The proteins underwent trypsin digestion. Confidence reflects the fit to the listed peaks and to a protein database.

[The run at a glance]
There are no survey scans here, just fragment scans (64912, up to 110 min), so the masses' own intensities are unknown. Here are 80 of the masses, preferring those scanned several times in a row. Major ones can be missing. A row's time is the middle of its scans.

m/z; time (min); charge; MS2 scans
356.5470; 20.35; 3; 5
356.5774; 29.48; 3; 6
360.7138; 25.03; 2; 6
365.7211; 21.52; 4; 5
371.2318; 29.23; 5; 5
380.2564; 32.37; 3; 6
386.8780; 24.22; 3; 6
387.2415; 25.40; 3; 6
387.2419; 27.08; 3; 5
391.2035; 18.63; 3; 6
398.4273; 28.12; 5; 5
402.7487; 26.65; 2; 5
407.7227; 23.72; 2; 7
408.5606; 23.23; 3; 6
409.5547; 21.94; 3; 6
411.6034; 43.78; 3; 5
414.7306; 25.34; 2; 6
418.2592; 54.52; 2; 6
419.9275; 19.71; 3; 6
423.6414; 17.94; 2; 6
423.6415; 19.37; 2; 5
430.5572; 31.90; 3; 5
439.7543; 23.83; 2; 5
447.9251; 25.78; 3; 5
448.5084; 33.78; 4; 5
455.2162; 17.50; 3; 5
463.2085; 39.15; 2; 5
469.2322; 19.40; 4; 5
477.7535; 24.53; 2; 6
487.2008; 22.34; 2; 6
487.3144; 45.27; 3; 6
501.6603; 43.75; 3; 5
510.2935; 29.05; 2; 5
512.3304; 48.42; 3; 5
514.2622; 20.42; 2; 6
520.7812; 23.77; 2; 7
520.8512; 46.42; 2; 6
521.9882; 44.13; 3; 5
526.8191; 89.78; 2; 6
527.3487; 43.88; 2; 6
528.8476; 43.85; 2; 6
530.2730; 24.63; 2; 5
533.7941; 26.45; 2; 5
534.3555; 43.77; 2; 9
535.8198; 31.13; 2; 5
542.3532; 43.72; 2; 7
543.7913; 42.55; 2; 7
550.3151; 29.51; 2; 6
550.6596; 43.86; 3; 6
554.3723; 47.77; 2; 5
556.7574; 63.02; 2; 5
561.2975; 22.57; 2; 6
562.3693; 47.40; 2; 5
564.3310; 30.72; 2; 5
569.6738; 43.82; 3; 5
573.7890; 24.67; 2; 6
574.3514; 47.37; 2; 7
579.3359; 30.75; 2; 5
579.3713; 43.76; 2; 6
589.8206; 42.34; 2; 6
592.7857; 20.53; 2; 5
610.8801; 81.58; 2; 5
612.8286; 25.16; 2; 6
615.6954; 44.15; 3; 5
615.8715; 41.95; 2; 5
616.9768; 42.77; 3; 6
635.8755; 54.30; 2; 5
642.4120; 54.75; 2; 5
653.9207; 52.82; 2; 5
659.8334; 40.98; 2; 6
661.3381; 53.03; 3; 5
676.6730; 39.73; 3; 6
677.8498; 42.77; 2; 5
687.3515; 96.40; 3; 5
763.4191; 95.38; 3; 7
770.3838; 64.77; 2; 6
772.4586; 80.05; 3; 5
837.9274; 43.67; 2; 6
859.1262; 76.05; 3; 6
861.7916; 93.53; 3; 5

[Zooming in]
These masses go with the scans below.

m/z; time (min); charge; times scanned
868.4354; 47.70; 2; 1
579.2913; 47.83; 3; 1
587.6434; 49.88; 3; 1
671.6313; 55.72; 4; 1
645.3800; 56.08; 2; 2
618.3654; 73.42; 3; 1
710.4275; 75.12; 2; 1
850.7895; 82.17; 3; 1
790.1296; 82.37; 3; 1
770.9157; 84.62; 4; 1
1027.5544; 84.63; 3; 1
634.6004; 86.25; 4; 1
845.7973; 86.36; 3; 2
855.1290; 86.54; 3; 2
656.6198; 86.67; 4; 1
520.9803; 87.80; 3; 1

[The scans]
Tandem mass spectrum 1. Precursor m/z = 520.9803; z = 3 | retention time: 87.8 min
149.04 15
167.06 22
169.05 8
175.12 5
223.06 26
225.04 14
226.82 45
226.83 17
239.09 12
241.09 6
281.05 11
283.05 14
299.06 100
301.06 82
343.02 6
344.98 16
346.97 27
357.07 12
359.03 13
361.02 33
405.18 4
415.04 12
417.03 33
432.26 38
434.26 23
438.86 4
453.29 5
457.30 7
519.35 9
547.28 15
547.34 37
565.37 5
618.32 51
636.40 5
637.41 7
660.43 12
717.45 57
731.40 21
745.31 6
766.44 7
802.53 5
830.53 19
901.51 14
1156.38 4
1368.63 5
Proposed peptide: (tmtpro)-ELIGLLADSGIR
Confidence: firm, 99%
Annotation:
175.12,y1+
432.26,y4+
434.26,b1+
519.35,a2+
547.28,y5+
547.34,b2+
618.32,y6+
660.43,b3+
717.45,b4+
731.40,y7+
802.53,a5+
830.53,b5+
901.51,y9+

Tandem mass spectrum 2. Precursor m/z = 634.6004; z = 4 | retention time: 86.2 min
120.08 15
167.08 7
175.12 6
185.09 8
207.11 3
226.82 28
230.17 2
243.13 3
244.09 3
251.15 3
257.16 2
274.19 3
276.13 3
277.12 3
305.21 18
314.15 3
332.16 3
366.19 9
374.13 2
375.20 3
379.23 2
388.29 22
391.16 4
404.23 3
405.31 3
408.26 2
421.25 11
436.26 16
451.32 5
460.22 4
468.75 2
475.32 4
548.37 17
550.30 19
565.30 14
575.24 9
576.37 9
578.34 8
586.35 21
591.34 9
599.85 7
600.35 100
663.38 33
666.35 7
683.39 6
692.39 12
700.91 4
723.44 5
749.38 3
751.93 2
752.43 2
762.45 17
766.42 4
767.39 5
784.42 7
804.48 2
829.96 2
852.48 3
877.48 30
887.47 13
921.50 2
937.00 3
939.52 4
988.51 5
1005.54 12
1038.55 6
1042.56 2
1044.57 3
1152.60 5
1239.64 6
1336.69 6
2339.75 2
Proposed peptide: (tmtpro)-METTK(tmtpro)PSFQDVLEFVR
Confidence: firm, 99%
Annotation:
120.08,Imm-F
167.08,internal-PS-H2O
175.12,y1+
185.09,internal-PS
243.13,internal-LE
244.09,internal-QD
257.16,y2-NH3+
274.19,y2+
276.13,internal-FQ
277.12,internal-EF
305.21,tag ion
314.15,internal-PSF-H2O
332.16,internal-PSF
391.16,internal-FQD
404.23,y3-NH3+
408.26,a1+
421.25,y3+
436.26,b1+
460.22,internal-PSFQ
550.30,y4+
565.30,b2+
575.24,internal-PSFQD
591.34,b5-H2O++
600.35,b5++
663.38,y5+
666.35,b3+
683.39,b7-H2O++
692.39,b7++
749.38,b4-H2O+
762.45,y6+
767.39,b4+
829.96,b9++
877.48,y7+
887.47,b10++
937.00,b11++
988.51,y8-NH3+
1005.54,y8+
1152.60,y9+
1239.64,y10+
1336.69,y11+

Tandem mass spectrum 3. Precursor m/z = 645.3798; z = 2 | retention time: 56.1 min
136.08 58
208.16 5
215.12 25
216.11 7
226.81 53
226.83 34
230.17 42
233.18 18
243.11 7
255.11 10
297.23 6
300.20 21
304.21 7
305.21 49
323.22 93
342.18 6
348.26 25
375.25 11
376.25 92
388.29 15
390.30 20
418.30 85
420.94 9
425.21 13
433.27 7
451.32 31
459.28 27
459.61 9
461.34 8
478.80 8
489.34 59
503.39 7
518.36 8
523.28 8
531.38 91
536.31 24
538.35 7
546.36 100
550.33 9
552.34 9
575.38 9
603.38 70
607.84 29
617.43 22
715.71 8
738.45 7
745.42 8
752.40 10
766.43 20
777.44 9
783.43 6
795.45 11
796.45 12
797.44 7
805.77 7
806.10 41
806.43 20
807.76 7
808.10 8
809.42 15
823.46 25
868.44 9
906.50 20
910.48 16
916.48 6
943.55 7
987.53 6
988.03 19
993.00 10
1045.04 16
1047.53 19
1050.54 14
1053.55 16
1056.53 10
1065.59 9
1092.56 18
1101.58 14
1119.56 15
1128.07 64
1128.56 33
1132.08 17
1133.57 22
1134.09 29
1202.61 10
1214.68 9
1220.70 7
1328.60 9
Proposed peptide: no confident match

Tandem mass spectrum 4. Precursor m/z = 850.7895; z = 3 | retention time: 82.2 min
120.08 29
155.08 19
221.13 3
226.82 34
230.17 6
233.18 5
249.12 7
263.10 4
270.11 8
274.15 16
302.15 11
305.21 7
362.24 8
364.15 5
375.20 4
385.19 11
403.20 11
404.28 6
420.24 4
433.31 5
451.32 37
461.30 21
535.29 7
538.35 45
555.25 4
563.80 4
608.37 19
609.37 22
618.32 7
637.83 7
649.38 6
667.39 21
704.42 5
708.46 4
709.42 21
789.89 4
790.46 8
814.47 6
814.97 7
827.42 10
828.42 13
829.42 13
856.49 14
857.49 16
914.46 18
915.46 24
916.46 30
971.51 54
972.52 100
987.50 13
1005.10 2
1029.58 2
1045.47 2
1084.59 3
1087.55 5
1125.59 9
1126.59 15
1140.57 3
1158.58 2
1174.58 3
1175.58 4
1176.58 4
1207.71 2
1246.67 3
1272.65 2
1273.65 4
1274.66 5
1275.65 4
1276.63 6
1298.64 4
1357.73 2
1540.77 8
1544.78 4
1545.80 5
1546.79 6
Proposed peptide: unidentified

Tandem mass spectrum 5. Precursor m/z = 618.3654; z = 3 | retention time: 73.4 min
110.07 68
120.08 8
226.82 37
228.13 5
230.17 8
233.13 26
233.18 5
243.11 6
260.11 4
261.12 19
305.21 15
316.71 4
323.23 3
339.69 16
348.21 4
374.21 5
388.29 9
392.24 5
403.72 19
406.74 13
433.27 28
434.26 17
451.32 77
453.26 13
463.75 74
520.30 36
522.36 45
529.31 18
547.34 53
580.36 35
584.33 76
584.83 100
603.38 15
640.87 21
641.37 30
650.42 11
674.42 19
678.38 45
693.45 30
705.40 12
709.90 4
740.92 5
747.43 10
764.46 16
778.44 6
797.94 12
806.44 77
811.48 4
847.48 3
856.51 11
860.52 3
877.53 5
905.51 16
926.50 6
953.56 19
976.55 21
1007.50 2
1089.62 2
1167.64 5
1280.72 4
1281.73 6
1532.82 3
Proposed peptide: (tmtpro)-EIMQVALNQAK(tmtpro)
Confidence: firm, 99%
Annotation:
305.21,tag ion
434.26,b1+
451.32,y1+
522.36,y2+
547.34,b2+
650.42,y3+
678.38,b3+
747.43,y4-NH3+
764.46,y4+
778.44,a4+
806.44,b4+
860.52,y5-NH3+
877.53,y5+
905.51,b5+
976.55,b6+
1089.62,b7+
Probable co-eluting peptide: (tmtpro)-IGQAHDIQIHVPYLEK(tmtpro)/4 at m/z 618.11, with y2+ 580.36, b3+ 603.38, b4+ 674.42, y3+ 693.45, b5+ 811.48, y4+ 856.51, b6+ 926.50, y5+ 953.56, b8+ 1167.64, b9+ 1280.72

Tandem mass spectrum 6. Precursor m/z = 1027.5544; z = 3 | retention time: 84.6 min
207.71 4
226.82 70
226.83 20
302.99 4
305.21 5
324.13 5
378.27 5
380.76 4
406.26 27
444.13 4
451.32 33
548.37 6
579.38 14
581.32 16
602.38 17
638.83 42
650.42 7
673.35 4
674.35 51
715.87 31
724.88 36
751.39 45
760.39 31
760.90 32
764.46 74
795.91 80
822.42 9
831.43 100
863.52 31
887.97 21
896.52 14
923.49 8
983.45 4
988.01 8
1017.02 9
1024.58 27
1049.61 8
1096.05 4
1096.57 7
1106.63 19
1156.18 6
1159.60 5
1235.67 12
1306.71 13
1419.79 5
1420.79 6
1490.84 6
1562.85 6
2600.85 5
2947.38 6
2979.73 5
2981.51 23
Proposed peptide: (tmtpro)-TPVFFQHDATAAALAEGWVGGAQK(tmtpro)
Confidence: firm, 99%
Annotation:
305.21,tag ion
324.13,internal-HDA
378.27,a1+
406.26,b1+
451.32,y1+
579.38,y2+
581.32,b7++
602.38,b3+
638.83,b8++
650.42,y3+
674.35,b9++
715.87,b10-H2O++
724.88,b10++
751.39,b11-H2O++
760.39,b11++
760.90,b11++ isotope
764.46,y5+
795.91,b12++
822.42,b13-H2O++
831.43,b13++
863.52,y6+
887.97,b14++
896.52,b5+
923.49,b15++
988.01,b16++
1024.58,b6+
1049.61,y7+
1106.63,y8+
1235.67,y9+
1306.71,y10+
1419.79,y11+
1420.79,y11+ isotope
1490.84,y12+

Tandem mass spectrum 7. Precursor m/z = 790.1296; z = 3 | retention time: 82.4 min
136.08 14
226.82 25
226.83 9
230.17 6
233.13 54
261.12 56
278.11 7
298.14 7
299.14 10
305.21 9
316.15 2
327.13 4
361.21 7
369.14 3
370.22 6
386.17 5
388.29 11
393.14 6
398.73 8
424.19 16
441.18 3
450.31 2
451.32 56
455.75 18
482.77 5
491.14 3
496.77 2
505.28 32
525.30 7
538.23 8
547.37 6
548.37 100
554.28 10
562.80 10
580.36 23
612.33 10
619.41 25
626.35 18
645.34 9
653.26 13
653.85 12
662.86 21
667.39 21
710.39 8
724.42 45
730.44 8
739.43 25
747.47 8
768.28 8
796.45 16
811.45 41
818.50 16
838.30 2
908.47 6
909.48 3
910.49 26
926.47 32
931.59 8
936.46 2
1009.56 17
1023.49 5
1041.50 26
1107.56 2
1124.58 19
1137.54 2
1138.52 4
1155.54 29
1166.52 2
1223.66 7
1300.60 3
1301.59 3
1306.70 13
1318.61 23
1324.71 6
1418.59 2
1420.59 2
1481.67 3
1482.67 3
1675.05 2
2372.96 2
Proposed peptide: (tmtpro)-GYTLGNVDVTIIAQAPK(tmtpro)
Confidence: firm, 99%
Annotation:
136.08,Imm-Y
298.14,internal-DVT-H2O
305.21,tag ion
316.15,internal-DVT
386.17,internal-GNVD
451.32,y1+
525.30,b2+
548.37,y2+
619.41,y3+
626.35,b3+
730.44,y4-NH3+
739.43,b4+
747.47,y4+
796.45,b5+
818.50,y5+
910.49,b6+
931.59,y6+
1009.56,b7+
1107.56,b8-NH3+
1124.58,b8+
1223.66,b9+
1306.70,b10-H2O+
1324.71,b10+

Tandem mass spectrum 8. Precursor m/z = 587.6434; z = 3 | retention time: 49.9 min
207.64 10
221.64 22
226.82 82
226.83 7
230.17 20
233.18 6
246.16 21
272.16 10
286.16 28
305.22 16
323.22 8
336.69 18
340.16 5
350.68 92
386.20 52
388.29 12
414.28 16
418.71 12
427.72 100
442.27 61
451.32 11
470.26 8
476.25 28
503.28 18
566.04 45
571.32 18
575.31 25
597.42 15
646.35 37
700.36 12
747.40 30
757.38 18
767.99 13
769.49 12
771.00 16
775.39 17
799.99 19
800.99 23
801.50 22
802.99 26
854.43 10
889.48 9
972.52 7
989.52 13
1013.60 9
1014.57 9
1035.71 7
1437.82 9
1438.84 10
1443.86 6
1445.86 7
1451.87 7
Proposed peptide: no reliable match

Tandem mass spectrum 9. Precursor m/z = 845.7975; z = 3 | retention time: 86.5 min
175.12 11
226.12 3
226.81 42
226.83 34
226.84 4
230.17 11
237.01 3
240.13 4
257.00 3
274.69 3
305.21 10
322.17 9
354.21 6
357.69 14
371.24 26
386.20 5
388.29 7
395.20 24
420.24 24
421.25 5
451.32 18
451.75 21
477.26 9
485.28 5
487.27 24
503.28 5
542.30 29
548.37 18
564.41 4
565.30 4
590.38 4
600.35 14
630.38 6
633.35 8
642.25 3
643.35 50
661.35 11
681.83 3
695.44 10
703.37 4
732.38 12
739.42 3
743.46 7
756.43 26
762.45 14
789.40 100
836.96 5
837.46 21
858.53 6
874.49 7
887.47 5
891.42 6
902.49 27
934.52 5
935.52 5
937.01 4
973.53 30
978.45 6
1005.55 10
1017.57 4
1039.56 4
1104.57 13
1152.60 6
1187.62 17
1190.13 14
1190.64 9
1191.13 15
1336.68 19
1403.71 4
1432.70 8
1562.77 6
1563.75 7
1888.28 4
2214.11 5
The same neutral mass as scan 2, in a different charge state and at about the same time. Recurring here: scan 2's b10++, b11++, y1+, y3+, y6+, y8+, y9+ and y11+.
Proposed peptide: (tmtpro)-METTK(tmtpro)PSFQDVLEFVR
Confidence: good, 90%
Annotation:
175.12,y1+
305.21,tag ion
421.25,y3+
503.28,y8++
565.30,b2+
600.35,b5++
762.45,y6+
887.47,b10++
935.52,y13++
937.01,b11++
1005.55,y8+
1152.60,y9+
1336.68,y11+

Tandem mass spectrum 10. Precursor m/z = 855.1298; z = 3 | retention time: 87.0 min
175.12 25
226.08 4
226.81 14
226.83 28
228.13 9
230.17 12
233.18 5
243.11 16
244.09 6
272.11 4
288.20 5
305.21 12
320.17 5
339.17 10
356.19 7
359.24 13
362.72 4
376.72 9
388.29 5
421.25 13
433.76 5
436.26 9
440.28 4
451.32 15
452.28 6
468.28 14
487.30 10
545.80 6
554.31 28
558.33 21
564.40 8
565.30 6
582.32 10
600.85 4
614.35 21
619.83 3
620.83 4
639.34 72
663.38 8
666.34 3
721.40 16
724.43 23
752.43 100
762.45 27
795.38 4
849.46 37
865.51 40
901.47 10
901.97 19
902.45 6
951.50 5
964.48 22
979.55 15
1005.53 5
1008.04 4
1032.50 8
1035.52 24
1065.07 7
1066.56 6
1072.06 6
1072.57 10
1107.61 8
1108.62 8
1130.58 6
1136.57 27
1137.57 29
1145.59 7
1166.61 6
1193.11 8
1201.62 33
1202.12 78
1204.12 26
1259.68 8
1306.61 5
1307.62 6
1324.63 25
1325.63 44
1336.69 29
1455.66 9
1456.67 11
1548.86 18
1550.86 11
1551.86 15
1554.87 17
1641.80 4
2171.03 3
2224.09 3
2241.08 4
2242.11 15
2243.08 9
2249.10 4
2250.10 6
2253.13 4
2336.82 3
Against scan 2, this peptide measures about 28.00 Da heavier. Shared peaks include scan 2's b2+, b3+, y1+, y3+, y5+, y6+, y8+ and y11+. Shifted by that mass, divided by the ion's charge: that scan's b4+ to 795.38, b5++ to 614.35, b10++ to 901.47.
Proposed peptide: (tmtpro)-METT(fo)K(tmtpro)PSFQDVLEFVR
Confidence: fair, 80%
Close rivals: (tmtpro)-MET(fo)TK(tmtpro)PSFQDVLEFVR, speculative, 10%
The doubt is over which residue is modified.
Annotation under the best match:
175.12,y1+
305.21,tag ion
421.25,y3+
436.26,b1+
565.30,b2+
614.35,b5++
663.38,y5+
666.34,b3+
762.45,y6+
795.38,b4+
849.46,prec-NH3+++
901.47,b10++
901.97,b10++ isotope
1005.53,y8+
1072.06,b13++
1072.57,b13++ isotope
1145.59,b14++
1336.69,y11+

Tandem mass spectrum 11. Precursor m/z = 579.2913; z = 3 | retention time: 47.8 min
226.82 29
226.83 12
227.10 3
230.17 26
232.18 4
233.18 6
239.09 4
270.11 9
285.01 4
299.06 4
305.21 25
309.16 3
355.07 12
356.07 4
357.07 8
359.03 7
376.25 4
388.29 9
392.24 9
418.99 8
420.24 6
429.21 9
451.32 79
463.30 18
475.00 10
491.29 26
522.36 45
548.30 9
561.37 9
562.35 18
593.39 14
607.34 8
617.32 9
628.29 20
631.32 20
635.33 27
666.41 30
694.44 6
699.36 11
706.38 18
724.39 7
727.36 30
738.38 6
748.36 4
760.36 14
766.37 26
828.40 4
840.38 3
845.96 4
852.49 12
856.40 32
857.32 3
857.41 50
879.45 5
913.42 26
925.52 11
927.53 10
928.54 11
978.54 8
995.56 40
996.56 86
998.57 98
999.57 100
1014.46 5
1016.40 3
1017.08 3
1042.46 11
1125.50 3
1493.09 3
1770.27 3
Proposed peptide: (tmtpro)-ENSMLPEAEQQR
Confidence: firm, 99%
Annotation:
305.21,tag ion
429.21,y7++
548.30,b2+
607.34,a3+
617.32,b3-H2O+
631.32,y5+
635.33,b3+
738.38,a4+
748.36,b4-H2O+
760.36,y6+
766.37,b4+
840.38,y7-NH3+
857.41,y7+
879.45,b5+

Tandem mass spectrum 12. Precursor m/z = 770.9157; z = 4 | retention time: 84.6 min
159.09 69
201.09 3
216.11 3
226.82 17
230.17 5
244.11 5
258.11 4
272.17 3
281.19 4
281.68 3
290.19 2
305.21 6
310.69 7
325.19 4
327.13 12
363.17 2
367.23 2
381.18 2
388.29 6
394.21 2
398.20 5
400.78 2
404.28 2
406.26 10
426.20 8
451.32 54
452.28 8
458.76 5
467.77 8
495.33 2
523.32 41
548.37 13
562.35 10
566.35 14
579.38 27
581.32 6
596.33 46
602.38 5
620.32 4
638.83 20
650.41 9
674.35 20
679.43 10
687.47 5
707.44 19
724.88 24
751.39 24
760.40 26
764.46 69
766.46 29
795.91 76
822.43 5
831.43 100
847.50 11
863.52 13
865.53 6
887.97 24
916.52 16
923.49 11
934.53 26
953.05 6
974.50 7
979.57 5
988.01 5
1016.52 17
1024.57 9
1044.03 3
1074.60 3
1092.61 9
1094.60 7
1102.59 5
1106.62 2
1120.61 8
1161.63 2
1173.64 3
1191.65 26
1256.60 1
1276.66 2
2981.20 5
Same neutral mass as scan 6, in a different charge state and at about the same time. The peaks in common include that scan's b15++, b16++, y1+, y2+, y3+, y5+, y6+ and y8+.
Proposed peptide: (tmtpro)-TPVFFQHDATAAALAEGWVGGAQK(tmtpro)
Confidence: firm, 99%
Annotation:
159.09,Imm-W
201.09,internal-AE
216.11,internal-GW-CO
244.11,internal-GW
258.11,internal-AEG
281.68,y2-NH3++
290.19,y2++
305.21,tag ion
406.26,b1+
451.32,y1+
562.35,y2-NH3+
579.38,y2+
581.32,b7++
602.38,b3+
638.83,b8++
650.41,y3+
674.35,b9++
707.44,y4+
724.88,b10++
751.39,b11-H2O++
760.40,b11++
764.46,y5+
795.91,b12++
822.43,b13-H2O++
831.43,b13++
863.52,y6+
887.97,b14++
923.49,b15++
988.01,b16++
1016.52,b17++
1024.57,b6+
1106.62,y8+
1161.63,b7+
1276.66,b8+
Probable co-eluting peptide: (tmtpro)-FAPLNSWPDNVSLDK(tmtpro)/3 at m/z 771.09, with b2+ 523.32, y2+ 566.35, y3+ 679.43, y4+ 766.46, b5+ 847.50, y5+ 865.53, b6+ 934.53, y6+ 979.57, y7+ 1094.60, b7+ 1120.61, y8+ 1191.65

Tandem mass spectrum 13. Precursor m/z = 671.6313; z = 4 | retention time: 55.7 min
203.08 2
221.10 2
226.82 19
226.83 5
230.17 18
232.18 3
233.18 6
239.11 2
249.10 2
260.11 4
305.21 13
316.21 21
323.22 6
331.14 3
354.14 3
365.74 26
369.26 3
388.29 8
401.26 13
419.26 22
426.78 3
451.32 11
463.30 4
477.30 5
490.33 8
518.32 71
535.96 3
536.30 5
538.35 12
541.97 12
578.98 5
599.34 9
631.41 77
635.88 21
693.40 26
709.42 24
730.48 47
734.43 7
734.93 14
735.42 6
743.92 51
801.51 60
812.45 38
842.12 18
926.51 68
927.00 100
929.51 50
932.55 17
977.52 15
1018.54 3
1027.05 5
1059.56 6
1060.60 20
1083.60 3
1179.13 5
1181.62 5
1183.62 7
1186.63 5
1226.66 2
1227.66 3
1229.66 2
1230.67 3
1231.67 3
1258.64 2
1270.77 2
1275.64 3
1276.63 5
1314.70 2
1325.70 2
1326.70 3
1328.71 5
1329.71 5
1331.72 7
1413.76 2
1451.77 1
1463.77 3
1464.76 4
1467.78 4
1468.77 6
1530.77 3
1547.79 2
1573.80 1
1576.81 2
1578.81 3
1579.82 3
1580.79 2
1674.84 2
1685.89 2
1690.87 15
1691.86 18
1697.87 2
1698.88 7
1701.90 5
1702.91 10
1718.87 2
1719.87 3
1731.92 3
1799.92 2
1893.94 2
Proposed peptide: (tmtpro)-NVIVAMQHTDK(tmtpro)EGNSK(tmtpro)
Confidence: firm, 99%
Annotation:
203.08,internal-AM
221.10,internal-HT-H2O
239.11,internal-HT
260.11,internal-MQ
305.21,tag ion
331.14,internal-AMQ
354.14,internal-HTD
419.26,b1+
451.32,y1+
490.33,a2+
518.32,b2+
538.35,y2+
541.97,y9+++
599.34,b8++
631.41,b3+
635.88,y6++
693.40,y7++
709.42,y4+
730.48,b4+
743.92,y8++
801.51,b5+
812.45,y9++
932.55,b6+
977.52,y12++
1018.54,y13-NH3++
1027.05,y13++
1060.60,b7+
1083.60,y14++
1270.77,y6+
1413.76,b10+

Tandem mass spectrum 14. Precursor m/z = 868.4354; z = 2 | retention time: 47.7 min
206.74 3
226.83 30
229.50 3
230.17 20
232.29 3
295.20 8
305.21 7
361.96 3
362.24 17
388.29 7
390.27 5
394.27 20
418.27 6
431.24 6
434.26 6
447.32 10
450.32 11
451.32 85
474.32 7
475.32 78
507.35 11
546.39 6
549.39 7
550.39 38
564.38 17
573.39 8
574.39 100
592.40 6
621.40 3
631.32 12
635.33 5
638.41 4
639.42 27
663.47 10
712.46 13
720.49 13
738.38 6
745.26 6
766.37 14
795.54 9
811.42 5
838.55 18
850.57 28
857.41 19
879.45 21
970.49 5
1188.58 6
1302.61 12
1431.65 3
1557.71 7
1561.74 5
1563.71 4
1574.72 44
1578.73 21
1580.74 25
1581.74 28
Same neutral mass as scan 11, in a different charge state and at about the same time. Shared peaks include that scan's b3+, b4+, b5+, y5+ and y7+.
Proposed peptide: (tmtpro)-ENSMLPEAEQQR
Confidence: good, 90%
Annotation:
305.21,tag ion
431.24,y3+
434.26,b1+
631.32,y5+
635.33,b3+
738.38,a4+
766.37,b4+
857.41,y7+
879.45,b5+
970.49,y8+
1188.58,y10+
1302.61,y11+
1561.74,b11+

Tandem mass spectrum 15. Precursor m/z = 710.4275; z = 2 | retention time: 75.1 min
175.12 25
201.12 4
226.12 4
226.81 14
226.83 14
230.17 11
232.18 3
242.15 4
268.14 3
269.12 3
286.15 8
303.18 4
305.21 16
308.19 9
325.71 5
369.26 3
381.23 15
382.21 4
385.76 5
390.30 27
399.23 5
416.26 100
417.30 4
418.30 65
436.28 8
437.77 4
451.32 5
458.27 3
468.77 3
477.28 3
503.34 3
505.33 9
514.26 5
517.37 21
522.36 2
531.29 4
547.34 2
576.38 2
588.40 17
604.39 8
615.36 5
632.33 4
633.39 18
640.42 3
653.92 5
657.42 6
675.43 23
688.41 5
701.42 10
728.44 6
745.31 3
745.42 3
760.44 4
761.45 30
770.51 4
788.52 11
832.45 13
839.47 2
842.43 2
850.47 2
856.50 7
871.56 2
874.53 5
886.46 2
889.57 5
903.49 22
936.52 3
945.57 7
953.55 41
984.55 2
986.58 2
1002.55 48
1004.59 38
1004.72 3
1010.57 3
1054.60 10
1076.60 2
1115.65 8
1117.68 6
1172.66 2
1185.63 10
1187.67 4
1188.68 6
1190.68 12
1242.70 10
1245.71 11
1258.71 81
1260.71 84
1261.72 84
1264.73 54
Proposed peptide: (tmtpro)-IVASLTDLQR
Confidence: firm, 99%
Annotation:
175.12,y1+
201.12,internal-SL
242.15,internal-LQ
286.15,y2-NH3+
303.18,y2+
305.21,tag ion
390.30,a1+
399.23,y3-NH3+
416.26,y3+
418.30,b1+
514.26,y4-NH3+
517.37,b2+
531.29,y4+
588.40,b3+
632.33,y5+
657.42,b4-H2O+
675.43,b4+
701.42,prec-H2O++
745.42,y6+
770.51,b5-H2O+
788.52,b5+
832.45,y7+
871.56,b6-H2O+
886.46,y8-NH3+
889.57,b6+
903.49,y8+
984.55,y9-H2O+
986.58,b7-H2O+
1002.55,y9+
1004.59,b7+
1117.68,b8+
Probable co-eluting peptide: (tmtpro)-LSQQLAMTPQLQQAIR/3 at m/z 710.74, with b2+ 505.33, y5+ 615.36, b3+ 633.39, y6+ 728.44, b4+ 761.45, y7+ 856.50, b5+ 874.53, b6+ 945.57, y8+ 953.55, y9+ 1054.60, b7+ 1076.60, y10+ 1185.63

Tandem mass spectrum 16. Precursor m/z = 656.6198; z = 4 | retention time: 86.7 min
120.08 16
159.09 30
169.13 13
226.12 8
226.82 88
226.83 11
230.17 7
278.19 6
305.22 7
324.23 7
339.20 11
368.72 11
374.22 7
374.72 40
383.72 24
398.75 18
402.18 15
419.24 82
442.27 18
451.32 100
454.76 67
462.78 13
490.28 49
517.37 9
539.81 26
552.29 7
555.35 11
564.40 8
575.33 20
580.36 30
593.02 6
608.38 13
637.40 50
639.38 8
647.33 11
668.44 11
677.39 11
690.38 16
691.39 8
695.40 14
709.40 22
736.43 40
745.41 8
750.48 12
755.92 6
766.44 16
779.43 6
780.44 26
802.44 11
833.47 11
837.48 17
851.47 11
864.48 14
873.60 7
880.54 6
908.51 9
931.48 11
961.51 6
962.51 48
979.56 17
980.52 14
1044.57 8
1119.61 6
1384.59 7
Proposed peptide: (tmtpro)-FGVSAAAAVAVAAGPVEAAEEK(tmtpro)
Confidence: firm, 99%
Annotation:
120.08,Imm-F
226.12,internal-AGP
305.22,tag ion
451.32,y1+
580.36,y2+
608.38,b3+
677.39,b4-H2O+
691.39,y3-H2O+
695.40,b4+
709.40,y3+
766.44,b5+
780.44,y4+
833.47,y5-H2O+
837.48,b6+
851.47,y5+
908.51,b7+
962.51,y6-H2O+
979.56,b8+
980.52,y6+

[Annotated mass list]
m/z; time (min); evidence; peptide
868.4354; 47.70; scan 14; (tmtpro)-ENSMLPEAEQQR
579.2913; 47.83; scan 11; (tmtpro)-ENSMLPEAEQQR
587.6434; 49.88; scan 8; unknown
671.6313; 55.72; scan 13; (tmtpro)-NVIVAMQHTDK(tmtpro)EGNSK(tmtpro)
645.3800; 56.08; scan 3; unknown
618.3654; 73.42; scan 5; (tmtpro)-EIMQVALNQAK(tmtpro)
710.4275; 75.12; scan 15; (tmtpro)-IVASLTDLQR
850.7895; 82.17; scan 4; unknown
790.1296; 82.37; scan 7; (tmtpro)-GYTLGNVDVTIIAQAPK(tmtpro)
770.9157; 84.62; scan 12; (tmtpro)-TPVFFQHDATAAALAEGWVGGAQK(tmtpro)
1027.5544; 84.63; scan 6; (tmtpro)-TPVFFQHDATAAALAEGWVGGAQK(tmtpro)
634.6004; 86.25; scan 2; (tmtpro)-METTK(tmtpro)PSFQDVLEFVR
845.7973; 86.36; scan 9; (tmtpro)-METTK(tmtpro)PSFQDVLEFVR
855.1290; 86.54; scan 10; (tmtpro)-METT(fo)K(tmtpro)PSFQDVLEFVR (site uncertain)
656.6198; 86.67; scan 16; (tmtpro)-FGVSAAAAVAVAAGPVEAAEEK(tmtpro)
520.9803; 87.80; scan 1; (tmtpro)-ELIGLLADSGIR